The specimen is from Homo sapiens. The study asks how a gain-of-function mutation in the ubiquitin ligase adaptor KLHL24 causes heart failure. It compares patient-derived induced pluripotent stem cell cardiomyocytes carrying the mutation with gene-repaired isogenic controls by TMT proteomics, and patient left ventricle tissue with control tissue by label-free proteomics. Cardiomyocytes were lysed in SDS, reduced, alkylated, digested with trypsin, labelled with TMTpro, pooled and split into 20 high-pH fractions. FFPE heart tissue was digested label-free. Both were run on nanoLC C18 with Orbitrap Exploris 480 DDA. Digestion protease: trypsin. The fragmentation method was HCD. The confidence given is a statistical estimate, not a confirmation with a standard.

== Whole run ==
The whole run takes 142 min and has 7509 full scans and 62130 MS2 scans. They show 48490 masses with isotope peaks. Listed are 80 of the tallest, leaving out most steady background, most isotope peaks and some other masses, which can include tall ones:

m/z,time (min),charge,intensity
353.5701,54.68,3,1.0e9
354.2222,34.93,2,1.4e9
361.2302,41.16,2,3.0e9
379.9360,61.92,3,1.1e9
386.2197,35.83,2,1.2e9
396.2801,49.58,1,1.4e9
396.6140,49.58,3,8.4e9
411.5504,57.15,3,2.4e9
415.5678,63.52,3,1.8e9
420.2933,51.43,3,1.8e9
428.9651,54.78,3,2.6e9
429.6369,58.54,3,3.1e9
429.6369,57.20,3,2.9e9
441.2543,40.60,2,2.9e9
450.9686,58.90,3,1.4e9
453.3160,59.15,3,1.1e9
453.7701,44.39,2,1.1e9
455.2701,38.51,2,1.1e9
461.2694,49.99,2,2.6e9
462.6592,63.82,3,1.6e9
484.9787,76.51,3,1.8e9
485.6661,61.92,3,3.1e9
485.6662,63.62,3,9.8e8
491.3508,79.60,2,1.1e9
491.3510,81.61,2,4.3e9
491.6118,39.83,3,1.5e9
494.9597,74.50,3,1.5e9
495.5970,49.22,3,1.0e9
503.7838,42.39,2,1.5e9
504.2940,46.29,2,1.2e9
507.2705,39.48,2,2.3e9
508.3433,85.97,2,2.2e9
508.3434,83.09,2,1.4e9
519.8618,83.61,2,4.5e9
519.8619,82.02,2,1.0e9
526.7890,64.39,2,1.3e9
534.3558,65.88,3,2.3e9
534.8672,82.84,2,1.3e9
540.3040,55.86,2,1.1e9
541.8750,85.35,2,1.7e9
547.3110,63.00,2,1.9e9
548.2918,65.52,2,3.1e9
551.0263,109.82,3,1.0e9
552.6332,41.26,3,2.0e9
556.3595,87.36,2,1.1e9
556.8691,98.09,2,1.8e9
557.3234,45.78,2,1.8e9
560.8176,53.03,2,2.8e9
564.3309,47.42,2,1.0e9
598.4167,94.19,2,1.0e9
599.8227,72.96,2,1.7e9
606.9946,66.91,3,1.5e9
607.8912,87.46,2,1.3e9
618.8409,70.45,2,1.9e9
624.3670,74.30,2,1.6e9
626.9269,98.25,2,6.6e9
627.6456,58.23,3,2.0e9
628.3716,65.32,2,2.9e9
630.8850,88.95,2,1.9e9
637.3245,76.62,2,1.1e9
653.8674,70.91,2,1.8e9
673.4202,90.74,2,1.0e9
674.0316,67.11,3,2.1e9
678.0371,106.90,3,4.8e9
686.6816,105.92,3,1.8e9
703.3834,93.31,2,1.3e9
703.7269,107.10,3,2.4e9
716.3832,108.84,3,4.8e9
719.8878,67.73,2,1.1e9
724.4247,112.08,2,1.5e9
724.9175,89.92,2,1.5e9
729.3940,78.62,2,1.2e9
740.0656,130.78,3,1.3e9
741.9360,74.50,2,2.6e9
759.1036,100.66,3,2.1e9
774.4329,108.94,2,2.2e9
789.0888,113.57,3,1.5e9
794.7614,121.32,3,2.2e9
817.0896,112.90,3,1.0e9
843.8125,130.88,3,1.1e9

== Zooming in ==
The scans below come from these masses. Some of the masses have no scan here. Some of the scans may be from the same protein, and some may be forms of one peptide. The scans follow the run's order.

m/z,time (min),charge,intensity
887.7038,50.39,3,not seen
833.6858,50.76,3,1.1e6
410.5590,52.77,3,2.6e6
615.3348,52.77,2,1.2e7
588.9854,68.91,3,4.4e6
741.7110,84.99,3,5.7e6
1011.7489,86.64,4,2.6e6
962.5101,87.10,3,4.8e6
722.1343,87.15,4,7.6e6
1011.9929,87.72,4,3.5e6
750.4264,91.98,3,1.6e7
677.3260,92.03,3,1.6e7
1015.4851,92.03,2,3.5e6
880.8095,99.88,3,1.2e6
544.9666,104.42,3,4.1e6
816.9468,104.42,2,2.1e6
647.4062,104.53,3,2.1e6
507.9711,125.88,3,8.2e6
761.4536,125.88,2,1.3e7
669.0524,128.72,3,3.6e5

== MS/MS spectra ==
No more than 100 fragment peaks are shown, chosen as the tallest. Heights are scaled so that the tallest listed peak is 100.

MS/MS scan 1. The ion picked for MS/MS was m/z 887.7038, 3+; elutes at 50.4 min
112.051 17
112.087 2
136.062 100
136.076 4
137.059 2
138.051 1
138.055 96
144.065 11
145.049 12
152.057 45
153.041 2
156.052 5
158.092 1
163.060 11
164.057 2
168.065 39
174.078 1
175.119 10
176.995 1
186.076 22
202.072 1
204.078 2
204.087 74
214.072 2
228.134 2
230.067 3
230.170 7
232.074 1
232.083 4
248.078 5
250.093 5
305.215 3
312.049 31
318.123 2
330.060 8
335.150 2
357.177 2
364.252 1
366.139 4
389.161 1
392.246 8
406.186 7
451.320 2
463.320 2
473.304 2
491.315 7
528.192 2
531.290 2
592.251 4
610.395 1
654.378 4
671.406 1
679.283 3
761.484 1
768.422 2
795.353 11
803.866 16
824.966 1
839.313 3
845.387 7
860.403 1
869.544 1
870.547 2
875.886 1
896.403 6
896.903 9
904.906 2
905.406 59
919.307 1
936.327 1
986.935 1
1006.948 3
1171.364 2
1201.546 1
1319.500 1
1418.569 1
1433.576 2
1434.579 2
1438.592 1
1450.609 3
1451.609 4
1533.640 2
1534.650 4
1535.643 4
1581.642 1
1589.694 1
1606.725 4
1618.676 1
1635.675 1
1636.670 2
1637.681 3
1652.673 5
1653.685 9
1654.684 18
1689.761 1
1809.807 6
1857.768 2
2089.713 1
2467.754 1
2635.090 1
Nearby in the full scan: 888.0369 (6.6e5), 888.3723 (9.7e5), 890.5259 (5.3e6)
Candidate: [+304.2071]-SVYN[+1054.3700]C[+57.0215]SGEAC[+57.0215]R
Conf.: high
Source protein: Alpha-N-acetylglucosaminidase (NAGLU, P54802)
Peak identities: y1 at 175.119, y2 at 335.150, y3 at 406.186, y5 at 592.251, y6 at 679.283, y7 at 839.313, b1 at 392.246, b2 at 491.315, b3 at 654.378, b4 at 768.422, b8 at 1201.546, y1-NH3 at 158.092, y2-NH3 at 318.123, y3-NH3 at 389.161, y8-NH3 at 936.327, b2-H2O at 473.304, a1 at 364.252, a2 at 463.320, oxonium HexNAc fragment at 138.055, oxonium HexNAc fragment at 144.065, oxonium HexNAc-2H2O at 168.065, oxonium HexNAc-H2O at 186.076, oxonium HexNAc at 204.087, oxonium HexHexNAc at 366.139, oxonium Hex2HexNAc at 528.192, Y0^2 at 803.866, Y1^2 at 905.406, Y2^2 at 1006.948, Y0 at 1606.725, Y1 at 1809.807, internal AC[+57.0215]-CO at 204.078, internal AC[+57.0215] at 232.074, Imm-R-NH3 at 112.087, Imm-Y at 136.076, tag ion at 305.215

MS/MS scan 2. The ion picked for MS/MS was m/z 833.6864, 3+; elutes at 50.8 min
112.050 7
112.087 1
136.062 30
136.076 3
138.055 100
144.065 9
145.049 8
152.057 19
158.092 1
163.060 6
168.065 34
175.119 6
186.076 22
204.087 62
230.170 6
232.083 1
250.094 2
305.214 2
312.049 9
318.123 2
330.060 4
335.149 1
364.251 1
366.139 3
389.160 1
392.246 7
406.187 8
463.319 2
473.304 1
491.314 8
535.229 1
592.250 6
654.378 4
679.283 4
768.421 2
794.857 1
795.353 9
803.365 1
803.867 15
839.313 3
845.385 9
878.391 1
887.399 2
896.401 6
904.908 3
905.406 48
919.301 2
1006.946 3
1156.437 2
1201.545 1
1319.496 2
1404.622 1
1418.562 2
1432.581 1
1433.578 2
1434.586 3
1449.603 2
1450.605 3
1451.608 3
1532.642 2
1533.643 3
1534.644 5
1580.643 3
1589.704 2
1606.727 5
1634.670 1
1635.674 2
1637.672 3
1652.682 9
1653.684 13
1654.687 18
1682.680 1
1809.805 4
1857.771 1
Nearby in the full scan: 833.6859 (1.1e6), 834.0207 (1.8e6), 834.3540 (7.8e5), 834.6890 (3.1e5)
Candidate: [+304.2071]-SVYN[+892.3172]C[+57.0215]SGEAC[+57.0215]R
Conf.: high
Source protein: Alpha-N-acetylglucosaminidase (NAGLU, P54802)
Peak identities: y1 at 175.119, y2 at 335.149, y3 at 406.187, y4 at 535.229, y5 at 592.250, y6 at 679.283, y7 at 839.313, b1 at 392.246, b2 at 491.314, b3 at 654.378, b4 at 768.421, b8 at 1201.545, y1-NH3 at 158.092, y2-NH3 at 318.123, y3-NH3 at 389.160, b2-H2O at 473.304, a1 at 364.251, a2 at 463.319, oxonium HexNAc fragment at 138.055, oxonium HexNAc fragment at 144.065, oxonium HexNAc-2H2O at 168.065, oxonium HexNAc-H2O at 186.076, oxonium HexNAc at 204.087, oxonium HexHexNAc at 366.139, Y0^2 at 803.867, Y1^2 at 905.406, Y2^2 at 1006.946, Y0 at 1606.727, Y1 at 1809.805, Imm-R-NH3 at 112.087, Imm-Y at 136.076, tag ion at 305.214

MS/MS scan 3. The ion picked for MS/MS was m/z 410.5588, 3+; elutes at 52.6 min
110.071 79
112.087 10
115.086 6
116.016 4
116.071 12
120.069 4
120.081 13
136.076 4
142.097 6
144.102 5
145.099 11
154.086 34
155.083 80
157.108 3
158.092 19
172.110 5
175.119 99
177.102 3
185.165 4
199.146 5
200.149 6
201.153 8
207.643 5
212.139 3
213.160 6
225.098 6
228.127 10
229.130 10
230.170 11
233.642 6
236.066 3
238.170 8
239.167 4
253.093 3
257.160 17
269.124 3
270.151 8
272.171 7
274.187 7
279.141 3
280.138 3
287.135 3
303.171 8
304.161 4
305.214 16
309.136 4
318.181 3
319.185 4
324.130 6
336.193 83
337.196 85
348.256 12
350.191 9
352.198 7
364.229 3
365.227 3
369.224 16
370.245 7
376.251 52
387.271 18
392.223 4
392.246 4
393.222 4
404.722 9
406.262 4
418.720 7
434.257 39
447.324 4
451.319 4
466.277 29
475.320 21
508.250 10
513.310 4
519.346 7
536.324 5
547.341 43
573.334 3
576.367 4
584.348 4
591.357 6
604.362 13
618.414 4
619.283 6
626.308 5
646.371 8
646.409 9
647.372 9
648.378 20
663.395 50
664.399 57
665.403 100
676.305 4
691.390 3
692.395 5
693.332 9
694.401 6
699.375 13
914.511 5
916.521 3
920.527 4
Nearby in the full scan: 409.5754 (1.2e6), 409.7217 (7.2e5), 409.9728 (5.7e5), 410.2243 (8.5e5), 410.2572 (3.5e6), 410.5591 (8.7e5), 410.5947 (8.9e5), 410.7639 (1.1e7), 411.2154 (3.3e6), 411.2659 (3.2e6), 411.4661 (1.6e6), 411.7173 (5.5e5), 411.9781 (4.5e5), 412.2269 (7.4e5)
Candidate: [+304.2071]-AVEC[+57.0215]PPPR
Conf.: very high
Source protein: Lysine--tRNA ligase (KARS1, Q15046)
Peak identities: y1 at 175.119, y2 at 272.171, y3 at 369.224, y4 at 466.277, y4^2 at 233.642, y5 at 626.308, b1 at 376.251, b2 at 475.320, b3 at 604.362, y1-H2O at 157.108, y1-NH3 at 158.092, y3-NH3 at 352.198, a1 at 348.256, a2 at 447.324, a3 at 576.367, Imm-R-NH3 at 112.087, tag ion at 305.214
Probably mixed in: [+304.2071]-AHADHIGQGFER [z=4] - y2 at 304.161, y4 at 508.250, b2 at 513.310, b3 at 584.348, y6 at 693.332, b4 at 699.375

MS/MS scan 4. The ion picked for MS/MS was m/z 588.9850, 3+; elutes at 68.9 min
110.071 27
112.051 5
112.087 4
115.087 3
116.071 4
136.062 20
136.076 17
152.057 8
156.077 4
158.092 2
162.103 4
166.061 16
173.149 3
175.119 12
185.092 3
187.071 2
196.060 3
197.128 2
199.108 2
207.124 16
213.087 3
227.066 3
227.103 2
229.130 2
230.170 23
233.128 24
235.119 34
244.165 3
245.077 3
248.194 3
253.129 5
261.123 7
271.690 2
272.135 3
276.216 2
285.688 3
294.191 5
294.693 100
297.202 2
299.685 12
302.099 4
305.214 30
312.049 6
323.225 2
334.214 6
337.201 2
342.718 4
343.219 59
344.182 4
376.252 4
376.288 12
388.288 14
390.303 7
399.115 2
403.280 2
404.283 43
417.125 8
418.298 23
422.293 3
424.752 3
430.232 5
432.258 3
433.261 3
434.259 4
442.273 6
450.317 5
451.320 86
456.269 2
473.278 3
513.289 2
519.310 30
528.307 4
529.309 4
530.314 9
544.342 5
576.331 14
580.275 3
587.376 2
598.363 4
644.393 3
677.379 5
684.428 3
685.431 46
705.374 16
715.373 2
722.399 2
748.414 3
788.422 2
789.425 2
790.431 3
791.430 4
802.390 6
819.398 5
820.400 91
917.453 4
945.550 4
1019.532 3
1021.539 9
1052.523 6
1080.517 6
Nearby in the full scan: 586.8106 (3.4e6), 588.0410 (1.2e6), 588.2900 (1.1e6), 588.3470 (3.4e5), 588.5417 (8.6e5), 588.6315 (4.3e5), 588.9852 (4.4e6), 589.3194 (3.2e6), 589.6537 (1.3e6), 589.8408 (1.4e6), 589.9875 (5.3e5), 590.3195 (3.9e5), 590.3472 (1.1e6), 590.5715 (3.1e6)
Candidate: [+304.2071]-VN[+0.9840]GEDPYPHK[+304.2071]
Conf.: very high
Source protein: Lysine--tRNA ligase (KARS1, Q15046)
Peak identities: y1 at 451.320, y2^2 at 294.693, y3 at 685.431, y3^2 at 343.219, y4^2 at 424.752, y5 at 945.550, y5^2 at 473.278, b1 at 404.283, b2 at 519.310, b3 at 576.331, b4 at 705.374, b5 at 820.400, b6 at 917.453, b7 at 1080.517, b5-H2O at 802.390, a1 at 376.288, a4 at 677.379, a7 at 1052.523, internal DP-CO at 185.092, internal GE at 187.071, internal PH-CO at 207.124, internal DP at 213.087, internal ED-H2O at 227.066, internal PY-CO at 233.128, internal PH at 235.119, internal ED at 245.077, internal PY at 261.123, internal N[+0.9840]GE at 302.099, internal N[+0.9840]GED at 417.125, Imm-H at 110.071, Imm-Y at 136.076, tag ion at 305.214

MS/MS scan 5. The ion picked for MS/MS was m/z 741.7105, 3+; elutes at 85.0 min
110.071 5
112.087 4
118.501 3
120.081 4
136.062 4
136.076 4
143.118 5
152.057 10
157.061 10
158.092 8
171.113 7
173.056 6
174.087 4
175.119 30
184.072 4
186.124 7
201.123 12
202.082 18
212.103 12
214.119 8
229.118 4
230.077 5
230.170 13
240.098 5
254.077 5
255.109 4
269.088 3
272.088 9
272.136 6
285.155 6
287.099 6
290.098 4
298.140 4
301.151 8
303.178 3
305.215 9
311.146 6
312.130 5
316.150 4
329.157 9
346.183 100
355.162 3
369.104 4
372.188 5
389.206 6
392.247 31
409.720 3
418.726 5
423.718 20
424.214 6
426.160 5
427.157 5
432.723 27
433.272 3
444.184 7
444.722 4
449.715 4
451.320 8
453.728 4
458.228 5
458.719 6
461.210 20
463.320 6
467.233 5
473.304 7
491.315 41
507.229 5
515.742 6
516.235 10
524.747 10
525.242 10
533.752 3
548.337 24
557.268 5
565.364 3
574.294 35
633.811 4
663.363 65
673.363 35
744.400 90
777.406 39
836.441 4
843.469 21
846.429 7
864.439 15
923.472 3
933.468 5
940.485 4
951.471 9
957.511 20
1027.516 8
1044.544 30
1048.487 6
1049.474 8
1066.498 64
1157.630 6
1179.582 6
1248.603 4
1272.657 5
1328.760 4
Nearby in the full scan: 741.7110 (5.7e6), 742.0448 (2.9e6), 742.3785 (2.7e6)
Candidate: [+304.2071]-SVGDNSSDLSNVAVIDGNR
Conf.: very high
Source protein: Elongator complex protein 1 (ELP1, O95163)
Peak identities: y1 at 175.119, y3 at 346.183, y4 at 461.210, y5 at 574.294, y6 at 673.363, y7 at 744.400, y8 at 843.469, y9 at 957.511, y10 at 1044.544, y11 at 1157.630, y12 at 1272.657, b1 at 392.247, b2 at 491.315, b3 at 548.337, b4 at 663.363, b5 at 777.406, b6 at 864.439, b7 at 951.471, b8 at 1066.498, b9 at 1179.582, y1-NH3 at 158.092, y2-NH3 at 272.136, y3-NH3 at 329.157, y4-NH3 at 444.184, y5-NH3 at 557.268, y9-NH3 at 940.485, y10-NH3 at 1027.516, b2-H2O at 473.304, b6-H2O at 846.429, b7-H2O at 933.468, b8-H2O at 1048.487, b8-NH3 at 1049.474, b10-H2O at 1248.603, a2 at 463.320, a6 at 836.441, a7 at 923.472, internal VA-CO at 143.118, internal VA at 171.113, internal GD at 173.056, internal NS-CO at 174.087, internal NS-H2O at 184.072, internal NV-CO at 186.124, internal LS at 201.123, internal NS at 202.082, internal NV at 214.119, internal DL at 229.118, internal DN at 230.077, internal SSD-H2O at 272.088, internal NVA at 285.155, internal GDN at 287.099, internal SSD at 290.098, internal SDL-H2O at 298.140, internal SNV at 301.151, internal SDL at 316.150, internal SNVA at 372.188, Imm-R-NH3 at 112.087, tag ion at 305.215

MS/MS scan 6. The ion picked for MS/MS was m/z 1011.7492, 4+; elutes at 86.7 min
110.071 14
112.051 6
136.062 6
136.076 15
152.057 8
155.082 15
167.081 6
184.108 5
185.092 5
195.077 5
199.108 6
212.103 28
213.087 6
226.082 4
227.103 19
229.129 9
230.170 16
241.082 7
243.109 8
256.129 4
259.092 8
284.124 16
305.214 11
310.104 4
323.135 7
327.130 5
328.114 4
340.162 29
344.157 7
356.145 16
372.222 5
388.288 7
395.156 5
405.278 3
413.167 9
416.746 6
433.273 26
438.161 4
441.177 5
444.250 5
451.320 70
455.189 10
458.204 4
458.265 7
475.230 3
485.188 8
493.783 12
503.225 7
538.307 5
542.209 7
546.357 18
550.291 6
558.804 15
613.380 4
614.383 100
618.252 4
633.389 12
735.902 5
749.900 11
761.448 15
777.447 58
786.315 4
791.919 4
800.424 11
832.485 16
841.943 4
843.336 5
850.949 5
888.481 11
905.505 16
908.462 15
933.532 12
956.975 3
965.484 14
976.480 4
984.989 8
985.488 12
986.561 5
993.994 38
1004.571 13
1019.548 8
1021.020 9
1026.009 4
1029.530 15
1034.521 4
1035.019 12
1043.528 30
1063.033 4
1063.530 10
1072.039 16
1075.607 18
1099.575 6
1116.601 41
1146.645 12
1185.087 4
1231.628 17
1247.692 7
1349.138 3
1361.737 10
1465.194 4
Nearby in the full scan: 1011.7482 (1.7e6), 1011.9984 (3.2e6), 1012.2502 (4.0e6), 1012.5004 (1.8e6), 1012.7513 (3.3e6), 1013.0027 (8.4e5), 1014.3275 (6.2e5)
Candidate: [+304.2071]-QLSQATAAATNHTTDNGVGPEEESVDPNQYYK[+304.2071]
Conf.: very high
Source protein: Lysine--tRNA ligase (KARS1, Q15046)
Peak identities: y1 at 451.320, y2 at 614.383, y3 at 777.447, y4 at 905.505, y5 at 1019.548, y6 at 1116.601, y6^2 at 558.804, y7 at 1231.628, b1 at 433.273, b2 at 546.357, b3 at 633.389, b4 at 761.448, b5 at 832.485, b6 at 933.532, b7 at 1004.571, b8 at 1075.607, b9 at 1146.645, b10 at 1247.692, b11 at 1361.737, b12^2 at 749.900, b13^2 at 800.424, b14^2 at 850.949, b15^2 at 908.462, b16^2 at 965.484, b17^2 at 993.994, b18^2 at 1043.528, b19^2 at 1072.039, b21^2 at 1185.087, y4-NH3 at 888.481, y6-NH3 at 1099.575, y6-NH3^2 at 550.291, b7-H2O at 986.561, b13-NH3^2 at 791.919, b14-H2O^2 at 841.943, b16-NH3^2 at 956.975, b17-H2O^2 at 984.989, b17-NH3^2 at 985.488, b18-H2O^2 at 1034.521, b18-NH3^2 at 1035.019, b19-H2O^2 at 1063.033, b19-NH3^2 at 1063.530, b24-NH3^2 at 1349.138, a1 at 405.278, internal GP at 155.082, internal PN-CO at 184.108, internal DP-CO at 185.092, internal PE-CO at 199.108, internal PN at 212.103, internal DP at 213.087, internal PE at 227.103, internal EE-H2O at 241.082, internal NQ at 243.109, internal EE at 259.092, internal GPE at 284.124, internal DPN at 327.130, internal HTT at 340.162, internal PEE at 356.145, internal GPEE at 413.167, internal HTTD at 455.189, internal PEEE at 485.188, internal PNQY at 503.225, Imm-H at 110.071, Imm-Y at 136.076, tag ion at 305.214

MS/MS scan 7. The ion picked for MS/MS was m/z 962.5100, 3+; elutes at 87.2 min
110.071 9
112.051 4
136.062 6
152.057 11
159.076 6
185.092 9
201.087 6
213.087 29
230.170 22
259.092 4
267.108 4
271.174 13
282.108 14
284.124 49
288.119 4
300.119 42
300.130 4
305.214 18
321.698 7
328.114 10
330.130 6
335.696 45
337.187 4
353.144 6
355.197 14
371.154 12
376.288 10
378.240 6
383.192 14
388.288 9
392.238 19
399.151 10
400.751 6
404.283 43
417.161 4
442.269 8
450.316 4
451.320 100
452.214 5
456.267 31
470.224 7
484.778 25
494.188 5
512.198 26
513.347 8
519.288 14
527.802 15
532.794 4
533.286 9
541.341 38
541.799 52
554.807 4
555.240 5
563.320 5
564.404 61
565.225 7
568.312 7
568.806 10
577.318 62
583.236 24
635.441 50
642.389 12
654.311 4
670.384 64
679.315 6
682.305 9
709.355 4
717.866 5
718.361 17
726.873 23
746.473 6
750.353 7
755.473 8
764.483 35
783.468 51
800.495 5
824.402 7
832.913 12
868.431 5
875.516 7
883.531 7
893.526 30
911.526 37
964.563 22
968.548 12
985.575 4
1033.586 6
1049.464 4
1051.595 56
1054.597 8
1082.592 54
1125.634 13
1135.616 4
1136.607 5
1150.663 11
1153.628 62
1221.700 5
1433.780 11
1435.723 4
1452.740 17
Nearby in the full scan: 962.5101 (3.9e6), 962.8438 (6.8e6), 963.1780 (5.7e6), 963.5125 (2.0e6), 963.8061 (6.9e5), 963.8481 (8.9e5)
Candidate: [+304.2071]-VHELQGNAPSDPDAVSAEEALK[+304.2071]
Conf.: very high
Source protein: Elongator complex protein 1 (ELP1, O95163)
Peak identities: y1 at 451.320, y2 at 564.404, y3 at 635.441, y4 at 764.483, y5 at 893.526, y6 at 964.563, y7 at 1051.595, y8 at 1150.663, y9 at 1221.700, y11 at 1433.780, b1 at 404.283, b2 at 541.341, b2^2 at 271.174, b3 at 670.384, b3^2 at 335.696, b4 at 783.468, b4^2 at 392.238, b5 at 911.526, b5^2 at 456.267, b6 at 968.548, b6^2 at 484.778, b7 at 1082.592, b7^2 at 541.799, b8 at 1153.628, b8^2 at 577.318, b11 at 1452.740, b11^2 at 726.873, b13^2 at 832.913, b14^2 at 868.431, y4-H2O at 746.473, y5-H2O at 875.516, y7-H2O at 1033.586, b7-H2O^2 at 532.794, b7-NH3^2 at 533.286, b8-H2O at 1135.616, b8-NH3 at 1136.607, b8-H2O^2 at 568.312, b8-NH3^2 at 568.806, b11-NH3 at 1435.723, b11-H2O^2 at 717.866, b11-NH3^2 at 718.361, b13-NH3^2 at 824.402, a1 at 376.288, a2 at 513.347, a3 at 642.389, a4 at 755.473, a5 at 883.531, a7 at 1054.597, a8 at 1125.634, internal SA at 159.076, internal PS at 185.092, internal AE at 201.087, internal DP at 213.087, internal EE at 259.092, internal HE at 267.108, internal PSD-H2O at 282.108, internal PDA at 284.124, internal SAE at 288.119, internal PSD at 300.119, internal QGN at 300.130, internal DPD at 328.114, internal AEE at 330.130, internal APSD at 371.154, internal PDAV at 383.192, internal DPDA at 399.151, internal SAEE at 417.161, internal PDAVS at 470.224, internal PSDPD at 512.198, internal PSDPDA at 583.236, Imm-H at 110.071, tag ion at 305.214

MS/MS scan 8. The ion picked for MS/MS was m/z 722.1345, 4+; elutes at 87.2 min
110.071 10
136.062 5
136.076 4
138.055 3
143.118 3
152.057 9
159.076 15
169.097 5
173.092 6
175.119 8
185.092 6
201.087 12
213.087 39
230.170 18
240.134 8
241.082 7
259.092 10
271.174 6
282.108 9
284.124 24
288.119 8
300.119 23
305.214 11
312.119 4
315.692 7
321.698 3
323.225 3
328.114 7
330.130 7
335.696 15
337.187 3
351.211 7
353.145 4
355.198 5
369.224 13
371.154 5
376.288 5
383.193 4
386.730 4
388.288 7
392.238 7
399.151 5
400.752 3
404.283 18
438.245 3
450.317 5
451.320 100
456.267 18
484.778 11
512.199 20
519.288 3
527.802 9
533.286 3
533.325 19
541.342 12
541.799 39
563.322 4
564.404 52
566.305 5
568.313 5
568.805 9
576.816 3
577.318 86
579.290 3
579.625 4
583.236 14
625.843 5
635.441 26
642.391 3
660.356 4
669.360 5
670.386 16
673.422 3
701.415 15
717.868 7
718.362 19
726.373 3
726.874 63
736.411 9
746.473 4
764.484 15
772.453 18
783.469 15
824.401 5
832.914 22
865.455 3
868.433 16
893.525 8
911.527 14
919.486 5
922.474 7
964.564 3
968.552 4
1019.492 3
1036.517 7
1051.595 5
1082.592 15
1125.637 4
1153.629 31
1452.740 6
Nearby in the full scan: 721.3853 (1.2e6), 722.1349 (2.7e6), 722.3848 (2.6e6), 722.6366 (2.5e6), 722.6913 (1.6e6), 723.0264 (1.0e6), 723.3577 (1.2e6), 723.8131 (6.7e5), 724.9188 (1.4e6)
The same neutral mass as scan 7, in a different charge state and at about the same time. Shared peaks include scan 7's b14^2, y1, y2, y3, y4, y5, y6 and y7.
Candidate: [+304.2071]-VHELQGNAPSDPDAVSAEEALK[+304.2071]
Conf.: very high
Source protein: Elongator complex protein 1 (ELP1, O95163)
Peak identities: y1 at 451.320, y2 at 564.404, y3 at 635.441, y4 at 764.484, y5 at 893.525, y6 at 964.564, y7 at 1051.595, b1 at 404.283, b2 at 541.342, b2^2 at 271.174, b3 at 670.386, b3^2 at 335.696, b4 at 783.469, b4^2 at 392.238, b5 at 911.527, b5^2 at 456.267, b6 at 968.552, b6^2 at 484.778, b7 at 1082.592, b7^2 at 541.799, b8 at 1153.629, b8^2 at 577.318, b9^2 at 625.843, b10^2 at 669.360, b11 at 1452.740, b11^2 at 726.874, b13^2 at 832.914, b14^2 at 868.433, y4-H2O at 746.473, b7-NH3^2 at 533.286, b8-H2O^2 at 568.313, b8-NH3^2 at 568.805, b10-H2O^2 at 660.356, b11-NH3^2 at 718.362, b13-NH3^2 at 824.401, a1 at 376.288, a3 at 642.391, a8 at 1125.637, internal SA at 159.076, internal AP at 169.097, internal AE-CO at 173.092, internal PS at 185.092, internal AE at 201.087, internal DP at 213.087, internal EE-H2O at 241.082, internal EE at 259.092, internal PSD-H2O at 282.108, internal PDA at 284.124, internal SAE at 288.119, internal PSD at 300.119, internal AEE-H2O at 312.119, internal DPD at 328.114, internal AEE at 330.130, internal APSD at 371.154, internal PDAV at 383.193, internal DPDA at 399.151, internal PSDPD at 512.199, internal PSDPDA at 583.236, Imm-H at 110.071, tag ion at 305.214

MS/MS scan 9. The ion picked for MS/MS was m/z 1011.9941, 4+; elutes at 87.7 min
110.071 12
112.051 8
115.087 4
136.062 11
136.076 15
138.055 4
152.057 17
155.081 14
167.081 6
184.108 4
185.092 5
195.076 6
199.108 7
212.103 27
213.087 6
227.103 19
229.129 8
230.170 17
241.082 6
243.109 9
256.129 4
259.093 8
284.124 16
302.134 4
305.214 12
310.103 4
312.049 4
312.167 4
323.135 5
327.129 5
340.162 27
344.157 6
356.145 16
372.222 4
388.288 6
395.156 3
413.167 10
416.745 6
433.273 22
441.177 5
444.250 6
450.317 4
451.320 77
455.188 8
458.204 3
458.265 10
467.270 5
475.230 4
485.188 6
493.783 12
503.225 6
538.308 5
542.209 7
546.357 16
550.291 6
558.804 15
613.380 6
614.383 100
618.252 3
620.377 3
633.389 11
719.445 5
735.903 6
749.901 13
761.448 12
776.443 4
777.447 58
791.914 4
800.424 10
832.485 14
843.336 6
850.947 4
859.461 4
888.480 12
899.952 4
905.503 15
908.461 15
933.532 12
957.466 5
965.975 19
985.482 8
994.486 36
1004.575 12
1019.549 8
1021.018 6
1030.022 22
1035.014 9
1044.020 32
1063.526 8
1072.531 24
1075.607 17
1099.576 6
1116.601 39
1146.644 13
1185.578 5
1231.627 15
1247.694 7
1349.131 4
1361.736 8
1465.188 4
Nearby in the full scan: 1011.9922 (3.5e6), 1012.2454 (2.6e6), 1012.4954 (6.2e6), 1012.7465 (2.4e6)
Relative to scan 6, this peptide measures about 0.98 Da heavier. The peaks in common include that scan's y1, y2, y3, y4, y5, y6, y6^2 and y7. Shifted by that mass, divided by the ion's charge: that scan's b16^2 to 965.975, b17^2 to 994.486, b18^2 to 1044.020, b19^2 to 1072.531, b21^2 to 1185.578.
Candidate: [+304.2071]-QLSQATAAATNHTTDN[+0.9840]GVGPEEESVDPNQYYK[+304.2071]
Conf.: very high
Source protein: Lysine--tRNA ligase (KARS1, Q15046)
Peak identities: y1 at 451.320, y2 at 614.383, y3 at 777.447, y4 at 905.503, y5 at 1019.549, y6 at 1116.601, y6^2 at 558.804, y7 at 1231.627, b1 at 433.273, b2 at 546.357, b3 at 633.389, b4 at 761.448, b5 at 832.485, b6 at 933.532, b7 at 1004.575, b8 at 1075.607, b9 at 1146.644, b10 at 1247.694, b11 at 1361.736, b12^2 at 749.901, b13^2 at 800.424, b14^2 at 850.947, b15^2 at 908.461, b16^2 at 965.975, b17^2 at 994.486, b18^2 at 1044.020, b19^2 at 1072.531, b21^2 at 1185.578, b26^2 at 1465.188, y4-NH3 at 888.480, y6-NH3 at 1099.576, y6-NH3^2 at 550.291, b13-NH3^2 at 791.914, b15-NH3^2 at 899.952, b16-NH3^2 at 957.466, b17-H2O^2 at 985.482, b18-H2O^2 at 1035.014, b19-H2O^2 at 1063.526, b24-H2O^2 at 1349.131, internal GP at 155.081, internal PN-CO at 184.108, internal DP-CO at 185.092, internal PE-CO at 199.108, internal PN at 212.103, internal DP at 213.087, internal PE at 227.103, internal EE-H2O at 241.082, internal NQ at 243.109, internal EE at 259.093, internal GPE at 284.124, internal SVD at 302.134, internal DPN at 327.129, internal HTT at 340.162, internal PEE at 356.145, internal GPEE at 413.167, internal HTTD at 455.188, internal PEEE at 485.188, internal PNQY at 503.225, Imm-H at 110.071, Imm-Y at 136.076, tag ion at 305.214

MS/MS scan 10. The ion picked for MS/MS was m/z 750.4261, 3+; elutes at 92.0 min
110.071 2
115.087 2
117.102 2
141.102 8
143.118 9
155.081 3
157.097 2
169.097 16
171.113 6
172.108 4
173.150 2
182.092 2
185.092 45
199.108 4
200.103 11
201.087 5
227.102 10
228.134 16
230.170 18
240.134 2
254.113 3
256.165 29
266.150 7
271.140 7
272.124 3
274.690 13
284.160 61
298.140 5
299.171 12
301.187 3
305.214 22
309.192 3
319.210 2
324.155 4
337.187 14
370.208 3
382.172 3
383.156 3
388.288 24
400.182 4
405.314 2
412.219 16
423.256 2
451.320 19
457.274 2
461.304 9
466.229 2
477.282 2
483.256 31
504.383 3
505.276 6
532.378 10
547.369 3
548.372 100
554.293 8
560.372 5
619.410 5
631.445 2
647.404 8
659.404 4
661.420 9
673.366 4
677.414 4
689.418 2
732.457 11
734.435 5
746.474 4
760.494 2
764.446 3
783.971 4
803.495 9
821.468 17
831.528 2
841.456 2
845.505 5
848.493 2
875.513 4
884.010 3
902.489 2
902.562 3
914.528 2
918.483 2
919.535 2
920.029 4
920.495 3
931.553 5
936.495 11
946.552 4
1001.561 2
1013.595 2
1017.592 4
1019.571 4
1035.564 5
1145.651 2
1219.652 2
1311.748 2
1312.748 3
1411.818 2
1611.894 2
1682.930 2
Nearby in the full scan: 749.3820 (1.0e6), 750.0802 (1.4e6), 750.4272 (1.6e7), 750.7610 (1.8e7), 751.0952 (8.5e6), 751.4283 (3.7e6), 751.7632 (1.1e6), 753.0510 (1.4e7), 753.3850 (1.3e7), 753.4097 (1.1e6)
Candidate: [+42.0106]-AAVQAAEVK[+304.2071]VDGSEPK[+304.2071]
Conf.: very high
Source protein: Lysine--tRNA ligase (KARS1, Q15046)
Peak identities: y1 at 451.320, y2 at 548.372, y2^2 at 274.690, y3 at 677.414, y4 at 764.446, y5 at 821.468, y6 at 936.495, y7 at 1035.564, y8^2 at 734.435, y9^2 at 783.971, y10^2 at 848.493, y11^2 at 884.010, y12^2 at 919.535, b2 at 185.092, b3 at 284.160, b4 at 412.219, b5 at 483.256, b6 at 554.293, y3-H2O at 659.404, y6-H2O at 918.483, b3-H2O at 266.150, b5-NH3 at 466.229, a2 at 157.097, a3 at 256.165, internal AV-CO at 143.118, internal AV at 171.113, internal QA-CO at 172.108, internal EP-CO at 199.108, internal QA at 200.103, internal AE at 201.087, internal EP at 227.102, internal VQ at 228.134, internal AAE-H2O at 254.113, internal QAA at 271.140, internal AAE at 272.124, internal AVQ at 299.171, internal AVQA at 370.208, internal QAAE at 400.182, internal VK[+304.2071]-CO at 504.383, internal VK[+304.2071] at 532.378, internal VK[+304.2071]V at 631.445, internal K[+304.2071]VD at 647.404, internal EVK[+304.2071] at 661.420, internal AEVK[+304.2071] at 732.457, internal VK[+304.2071]VD at 746.474, internal EVK[+304.2071]V at 760.494, tag ion at 305.214, y12^2 iso1 at 920.029

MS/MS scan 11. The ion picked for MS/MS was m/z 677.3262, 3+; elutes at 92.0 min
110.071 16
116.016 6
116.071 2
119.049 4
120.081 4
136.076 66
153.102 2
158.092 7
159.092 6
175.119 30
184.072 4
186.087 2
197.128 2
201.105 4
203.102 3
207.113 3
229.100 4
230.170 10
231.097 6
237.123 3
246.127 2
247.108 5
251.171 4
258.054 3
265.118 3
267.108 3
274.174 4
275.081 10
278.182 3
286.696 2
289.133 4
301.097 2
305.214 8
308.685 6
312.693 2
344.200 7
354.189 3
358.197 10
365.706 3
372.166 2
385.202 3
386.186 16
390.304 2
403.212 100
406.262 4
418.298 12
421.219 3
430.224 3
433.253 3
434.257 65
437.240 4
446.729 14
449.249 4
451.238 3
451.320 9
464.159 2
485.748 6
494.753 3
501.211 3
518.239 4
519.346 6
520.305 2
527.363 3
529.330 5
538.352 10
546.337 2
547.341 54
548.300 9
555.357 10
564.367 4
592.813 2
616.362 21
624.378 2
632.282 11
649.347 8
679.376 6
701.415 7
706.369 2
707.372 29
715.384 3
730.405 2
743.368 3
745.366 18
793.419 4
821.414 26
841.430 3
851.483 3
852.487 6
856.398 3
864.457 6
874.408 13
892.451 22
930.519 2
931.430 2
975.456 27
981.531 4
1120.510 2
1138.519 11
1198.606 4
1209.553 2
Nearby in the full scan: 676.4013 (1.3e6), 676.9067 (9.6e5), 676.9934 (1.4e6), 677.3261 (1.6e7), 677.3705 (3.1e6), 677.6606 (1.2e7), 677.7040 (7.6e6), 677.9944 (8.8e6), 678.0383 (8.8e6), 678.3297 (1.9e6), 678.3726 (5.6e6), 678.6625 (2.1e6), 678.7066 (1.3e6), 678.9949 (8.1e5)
Candidate: [+304.2071]-EIC[+57.0215]NAYTELNDPMR
Conf.: very high
Source protein: Lysine--tRNA ligase (KARS1, Q15046)
Peak identities: y1 at 175.119, y3 at 403.212, y4 at 518.239, y5 at 632.282, y6 at 745.366, y7 at 874.408, y8 at 975.456, y9 at 1138.519, y10 at 1209.553, b1 at 434.257, b2 at 547.341, b3 at 707.372, b4 at 821.414, b5 at 892.451, y1-NH3 at 158.092, y2-NH3 at 289.133, y3-H2O at 385.202, y3-NH3 at 386.186, y4-NH3 at 501.211, y7-H2O at 856.398, y9-H2O at 1120.510, b2-H2O at 529.330, a1 at 406.262, a2 at 519.346, a3 at 679.376, a4 at 793.419, a5 at 864.457, internal NA at 186.087, internal PM-CO at 201.105, internal TE-CO at 203.102, internal PM at 229.100, internal TE at 231.097, internal YT-CO at 237.123, internal YT-H2O at 247.108, internal YT at 265.118, internal C[+57.0215]N at 275.081, Imm-Y at 136.076, tag ion at 305.214

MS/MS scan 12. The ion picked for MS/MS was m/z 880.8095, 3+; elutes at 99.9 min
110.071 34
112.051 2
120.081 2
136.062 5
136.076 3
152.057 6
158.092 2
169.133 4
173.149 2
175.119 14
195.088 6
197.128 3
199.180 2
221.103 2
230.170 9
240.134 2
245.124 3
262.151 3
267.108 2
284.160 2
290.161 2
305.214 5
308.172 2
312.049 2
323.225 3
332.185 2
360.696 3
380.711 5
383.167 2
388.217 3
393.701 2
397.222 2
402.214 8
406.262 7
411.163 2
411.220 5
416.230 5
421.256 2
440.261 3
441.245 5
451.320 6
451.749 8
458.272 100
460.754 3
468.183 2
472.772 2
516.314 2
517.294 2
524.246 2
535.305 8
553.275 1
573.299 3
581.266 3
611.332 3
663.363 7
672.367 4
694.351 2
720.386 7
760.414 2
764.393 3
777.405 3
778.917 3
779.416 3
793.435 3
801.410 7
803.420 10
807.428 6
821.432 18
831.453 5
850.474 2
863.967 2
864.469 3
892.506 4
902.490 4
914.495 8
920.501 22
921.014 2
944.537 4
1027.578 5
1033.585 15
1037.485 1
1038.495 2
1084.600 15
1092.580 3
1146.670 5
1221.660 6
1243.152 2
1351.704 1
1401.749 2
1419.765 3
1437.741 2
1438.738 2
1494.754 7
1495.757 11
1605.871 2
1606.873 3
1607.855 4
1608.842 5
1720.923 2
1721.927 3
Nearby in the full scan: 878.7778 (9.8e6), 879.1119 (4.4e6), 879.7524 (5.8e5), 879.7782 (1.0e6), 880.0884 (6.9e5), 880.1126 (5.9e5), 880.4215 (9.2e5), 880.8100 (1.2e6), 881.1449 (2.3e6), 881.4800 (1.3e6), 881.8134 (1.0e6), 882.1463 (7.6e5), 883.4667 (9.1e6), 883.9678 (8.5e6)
Candidate: [+304.2071]-TEQGTVLIGSEHGLIEVDPVSR
Conf.: very high
Source protein: Elongator complex protein 1 (ELP1, O95163)
Peak identities: y1 at 175.119, y2 at 262.151, y4 at 458.272, y5 at 573.299, y6 at 672.367, y7 at 801.410, y8 at 914.495, y9 at 1027.578, y10 at 1084.600, y11 at 1221.660, y11^2 at 611.332, y13 at 1437.741, y14 at 1494.754, y16 at 1720.923, b1 at 406.262, b2 at 535.305, b3 at 663.363, b4 at 720.386, b5 at 821.432, b6 at 920.501, b7 at 1033.585, b8 at 1146.670, b11 at 1419.765, b12^2 at 778.917, b13^2 at 807.428, b14^2 at 863.967, y1-NH3 at 158.092, y2-NH3 at 245.124, y4-H2O at 440.261, y4-NH3 at 441.245, b2-H2O at 517.294, b5-H2O at 803.420, b6-H2O at 902.490, b11-H2O at 1401.749, a5 at 793.435, a6 at 892.506, internal PV-CO at 169.133, internal HG at 195.088, internal PV at 197.128, internal EH at 267.108, internal PVS at 284.160, internal HGL at 308.172, internal GSEH at 411.163, internal HGLI at 421.256, Imm-H at 110.071, tag ion at 305.214, b12^2 iso1 at 779.416, b14^2 iso1 at 864.469, y13 iso1 at 1438.738, y14 iso1 at 1495.757

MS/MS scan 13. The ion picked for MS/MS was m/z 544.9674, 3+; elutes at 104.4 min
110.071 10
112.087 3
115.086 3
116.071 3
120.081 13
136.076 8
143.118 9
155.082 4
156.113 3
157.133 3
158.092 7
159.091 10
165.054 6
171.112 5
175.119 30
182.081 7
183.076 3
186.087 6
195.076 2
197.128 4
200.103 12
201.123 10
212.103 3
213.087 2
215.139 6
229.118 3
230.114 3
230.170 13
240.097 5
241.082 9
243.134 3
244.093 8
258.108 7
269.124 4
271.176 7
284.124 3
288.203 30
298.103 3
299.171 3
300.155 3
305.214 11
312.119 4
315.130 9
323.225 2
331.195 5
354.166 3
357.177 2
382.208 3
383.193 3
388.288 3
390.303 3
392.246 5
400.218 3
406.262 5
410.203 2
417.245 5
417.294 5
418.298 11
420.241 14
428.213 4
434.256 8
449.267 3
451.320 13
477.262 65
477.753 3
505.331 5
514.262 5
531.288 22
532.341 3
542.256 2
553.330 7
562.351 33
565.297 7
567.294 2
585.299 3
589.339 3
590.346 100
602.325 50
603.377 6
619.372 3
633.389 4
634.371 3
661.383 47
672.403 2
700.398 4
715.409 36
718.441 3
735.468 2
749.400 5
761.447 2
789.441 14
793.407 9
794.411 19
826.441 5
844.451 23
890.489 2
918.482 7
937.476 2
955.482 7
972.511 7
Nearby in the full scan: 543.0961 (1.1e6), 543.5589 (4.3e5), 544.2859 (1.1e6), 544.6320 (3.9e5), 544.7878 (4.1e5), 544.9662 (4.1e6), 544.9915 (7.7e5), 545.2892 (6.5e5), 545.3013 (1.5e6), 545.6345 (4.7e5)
Candidate: [+304.2071]-DGLAQELANEIR
Conf.: very high
Source protein: Rho GTPase-activating protein 5 (ARHGAP5, Q13017)
Peak identities: y1 at 175.119, y2 at 288.203, y3 at 417.245, y4 at 531.288, y5 at 602.325, y6 at 715.409, y7 at 844.451, y8 at 972.511, b1 at 420.241, b2 at 477.262, b3 at 590.346, b4 at 661.383, b5 at 789.441, b6 at 918.482, y1-NH3 at 158.092, y2-NH3 at 271.176, y3-NH3 at 400.218, y4-NH3 at 514.262, y5-NH3 at 585.299, y7-H2O at 826.441, y8-NH3 at 955.482, y8-H2O^2 at 477.753, a1 at 392.246, a2 at 449.267, a3 at 562.351, a4 at 633.389, a5 at 761.447, a6 at 890.489, internal GL-CO at 143.118, internal GL at 171.112, internal AN at 186.087, internal AQ at 200.103, internal EL-CO at 215.139, internal QE-CO at 230.114, internal QE-H2O at 240.097, internal EL at 243.134, internal NE at 244.093, internal QE at 258.108, internal LAN at 299.171, internal ANE at 315.130, internal NEI at 357.177, internal ELAN at 428.213, Imm-R-NH3 at 112.087, tag ion at 305.214

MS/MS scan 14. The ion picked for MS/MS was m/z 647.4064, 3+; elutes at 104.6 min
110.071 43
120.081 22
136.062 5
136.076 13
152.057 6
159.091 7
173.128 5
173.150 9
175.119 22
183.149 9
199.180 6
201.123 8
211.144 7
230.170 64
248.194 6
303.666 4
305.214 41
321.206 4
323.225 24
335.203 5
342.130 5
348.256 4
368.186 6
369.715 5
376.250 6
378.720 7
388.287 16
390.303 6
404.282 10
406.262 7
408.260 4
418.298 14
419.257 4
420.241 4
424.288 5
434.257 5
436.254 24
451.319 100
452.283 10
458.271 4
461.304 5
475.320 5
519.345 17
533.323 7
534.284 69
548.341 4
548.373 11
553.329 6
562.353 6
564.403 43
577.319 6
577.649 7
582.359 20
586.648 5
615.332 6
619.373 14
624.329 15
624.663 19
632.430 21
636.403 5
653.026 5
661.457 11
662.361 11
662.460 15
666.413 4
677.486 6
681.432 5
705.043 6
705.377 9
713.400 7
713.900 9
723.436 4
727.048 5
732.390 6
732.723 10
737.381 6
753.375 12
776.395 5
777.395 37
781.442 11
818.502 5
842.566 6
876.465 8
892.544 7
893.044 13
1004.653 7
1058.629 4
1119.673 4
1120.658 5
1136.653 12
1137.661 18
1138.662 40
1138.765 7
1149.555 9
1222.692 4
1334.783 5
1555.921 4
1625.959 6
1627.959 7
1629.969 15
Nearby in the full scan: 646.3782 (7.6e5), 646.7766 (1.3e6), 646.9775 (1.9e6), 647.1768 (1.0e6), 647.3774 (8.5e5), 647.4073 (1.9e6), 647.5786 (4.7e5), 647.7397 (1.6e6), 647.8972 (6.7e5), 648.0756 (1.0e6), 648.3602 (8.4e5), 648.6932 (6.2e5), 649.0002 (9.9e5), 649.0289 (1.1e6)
Candidate: [+304.2071]-FTIDK[+304.2071]YLK[+304.2071]
Conf.: very high
Source protein: Elongator complex protein 1 (ELP1, O95163)
Peak identities: y1 at 451.319, y2 at 564.403, b1 at 452.283, b2 at 553.329, b3 at 666.413, b4 at 781.442, a1 at 424.288, Imm-F at 120.081, Imm-Y at 136.076, tag ion at 305.214
Probably mixed in: [+304.2071]-VEEDVASDLVMK[+304.2071] [z=3] - b2 at 533.323, y2 at 582.359, y3 at 681.432, b4 at 777.395, b5 at 876.465, b8 at 1149.555

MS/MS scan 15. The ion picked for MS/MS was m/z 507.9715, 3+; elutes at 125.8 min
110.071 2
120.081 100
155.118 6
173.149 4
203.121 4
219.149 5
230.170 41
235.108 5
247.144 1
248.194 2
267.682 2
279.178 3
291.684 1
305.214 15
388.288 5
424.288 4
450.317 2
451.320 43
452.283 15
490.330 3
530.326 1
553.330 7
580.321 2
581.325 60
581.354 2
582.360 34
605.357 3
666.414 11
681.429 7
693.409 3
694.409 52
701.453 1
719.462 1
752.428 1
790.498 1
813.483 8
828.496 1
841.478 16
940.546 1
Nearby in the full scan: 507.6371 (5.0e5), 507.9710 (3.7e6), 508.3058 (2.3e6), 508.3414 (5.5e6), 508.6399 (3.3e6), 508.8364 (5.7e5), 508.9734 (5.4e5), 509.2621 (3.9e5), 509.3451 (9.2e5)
Candidate: [+304.2071]-FELFVMK[+304.2071]
Conf.: very high
Source protein: Lysine--tRNA ligase (KARS1, Q15046)
Peak identities: y1 at 451.320, y2 at 582.360, y2^2 at 291.684, y3 at 681.429, y4 at 828.496, b1 at 452.283, b2 at 581.325, b3 at 694.409, b4 at 841.478, b5 at 940.546, a1 at 424.288, a2 at 553.330, a3 at 666.414, a4 at 813.483, internal FV-CO at 219.149, internal FV at 247.144, Imm-F at 120.081, tag ion at 305.214

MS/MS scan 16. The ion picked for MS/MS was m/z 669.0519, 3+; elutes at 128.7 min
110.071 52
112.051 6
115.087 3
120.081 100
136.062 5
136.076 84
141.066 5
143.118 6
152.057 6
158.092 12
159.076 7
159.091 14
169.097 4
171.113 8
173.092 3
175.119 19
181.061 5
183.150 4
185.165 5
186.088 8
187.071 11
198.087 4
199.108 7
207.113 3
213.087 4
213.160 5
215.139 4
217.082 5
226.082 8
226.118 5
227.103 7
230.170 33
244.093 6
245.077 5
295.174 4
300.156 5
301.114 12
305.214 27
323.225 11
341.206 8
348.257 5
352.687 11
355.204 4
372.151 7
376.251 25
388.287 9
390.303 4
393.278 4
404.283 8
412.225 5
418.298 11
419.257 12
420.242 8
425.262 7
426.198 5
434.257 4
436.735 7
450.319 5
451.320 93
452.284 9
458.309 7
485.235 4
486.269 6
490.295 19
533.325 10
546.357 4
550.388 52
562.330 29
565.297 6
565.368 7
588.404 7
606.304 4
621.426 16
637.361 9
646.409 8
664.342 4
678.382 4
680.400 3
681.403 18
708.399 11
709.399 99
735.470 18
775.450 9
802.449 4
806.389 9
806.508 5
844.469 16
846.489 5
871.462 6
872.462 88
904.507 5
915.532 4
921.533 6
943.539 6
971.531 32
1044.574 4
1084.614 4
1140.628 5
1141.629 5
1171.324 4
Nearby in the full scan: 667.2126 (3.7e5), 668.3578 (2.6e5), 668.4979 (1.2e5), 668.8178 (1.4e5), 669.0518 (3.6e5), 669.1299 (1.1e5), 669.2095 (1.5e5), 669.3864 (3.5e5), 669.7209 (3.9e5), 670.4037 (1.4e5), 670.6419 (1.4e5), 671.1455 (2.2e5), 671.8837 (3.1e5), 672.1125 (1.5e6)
Candidate: [+304.2071]-AWFYVLGENAVK[+304.2071]
Conf.: very high
Source protein: WD repeat-containing protein 19 (WDR19, Q8NEZ3)
Peak identities: y1 at 451.320, y2 at 550.388, y3 at 621.426, y4 at 735.470, y6 at 921.533, b1 at 376.251, b2 at 562.330, b3 at 709.399, b4 at 872.462, b5 at 971.531, b6 at 1084.614, b7 at 1141.629, y6-NH3 at 904.507, a1 at 348.257, a3 at 681.403, a4 at 844.469, a5 at 943.539, internal LG-CO at 143.118, internal NA-CO at 158.092, internal GE-CO at 159.076, internal LG at 171.113, internal VL-CO at 185.165, internal NA at 186.088, internal GE at 187.071, internal VL at 213.160, internal EN-H2O at 226.082, internal EN at 244.093, internal LGE at 300.156, internal GEN at 301.114, internal GENA at 372.151, Imm-F at 120.081, Imm-Y at 136.076, Imm-W at 159.091, tag ion at 305.214

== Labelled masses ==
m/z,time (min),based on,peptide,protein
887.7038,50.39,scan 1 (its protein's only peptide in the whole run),[+304.2071]-SVYN[+1054.3700]C[+57.0215]SGEAC[+57.0215]R,NAGLU (rests on one peptide)
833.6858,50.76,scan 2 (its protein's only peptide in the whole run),[+304.2071]-SVYN[+892.3172]C[+57.0215]SGEAC[+57.0215]R,NAGLU (rests on one peptide)
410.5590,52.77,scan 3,[+304.2071]-AVEC[+57.0215]PPPR,KARS1
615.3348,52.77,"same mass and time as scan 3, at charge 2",[+304.2071]-AVEC[+57.0215]PPPR,KARS1
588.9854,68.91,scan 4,[+304.2071]-VN[+0.9840]GEDPYPHK[+304.2071],KARS1
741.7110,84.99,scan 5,[+304.2071]-SVGDNSSDLSNVAVIDGNR,ELP1
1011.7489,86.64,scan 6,[+304.2071]-QLSQATAAATNHTTDNGVGPEEESVDPNQYYK[+304.2071],KARS1
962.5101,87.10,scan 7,[+304.2071]-VHELQGNAPSDPDAVSAEEALK[+304.2071],ELP1
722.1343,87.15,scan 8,[+304.2071]-VHELQGNAPSDPDAVSAEEALK[+304.2071],ELP1
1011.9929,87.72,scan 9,[+304.2071]-QLSQATAAATNHTTDN[+0.9840]GVGPEEESVDPNQYYK[+304.2071],KARS1
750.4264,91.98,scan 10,[+42.0106]-AAVQAAEVK[+304.2071]VDGSEPK[+304.2071],KARS1
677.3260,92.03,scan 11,[+304.2071]-EIC[+57.0215]NAYTELNDPMR,KARS1
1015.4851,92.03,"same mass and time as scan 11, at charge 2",[+304.2071]-EIC[+57.0215]NAYTELNDPMR,KARS1
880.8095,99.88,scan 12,[+304.2071]-TEQGTVLIGSEHGLIEVDPVSR,ELP1
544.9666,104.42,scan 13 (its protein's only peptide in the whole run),[+304.2071]-DGLAQELANEIR,ARHGAP5 (rests on one peptide)
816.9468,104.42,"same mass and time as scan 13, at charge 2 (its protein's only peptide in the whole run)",[+304.2071]-DGLAQELANEIR,ARHGAP5 (rests on one peptide)
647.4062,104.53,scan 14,[+304.2071]-FTIDK[+304.2071]YLK[+304.2071],ELP1
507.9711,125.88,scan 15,[+304.2071]-FELFVMK[+304.2071],KARS1
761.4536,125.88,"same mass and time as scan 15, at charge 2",[+304.2071]-FELFVMK[+304.2071],KARS1
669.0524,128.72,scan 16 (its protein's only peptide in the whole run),[+304.2071]-AWFYVLGENAVK[+304.2071],WDR19 (rests on one peptide)

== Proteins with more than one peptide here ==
- Scans 3, 4, 6, 9, 10, 11 and 15: 6 peptides of Lysine--tRNA ligase (KARS1, Q15046). These scans cover residues 2-17, 47-78, 89-98, 431-438, 486-492 and 494-507 of its 597 residues.
- Scans 5, 7, 8, 12 and 14: 4 peptides of Elongator complex protein 1 (ELP1, O95163). These scans cover residues 28-49, 380-398, 858-879 and 934-941 of its 1332 residues.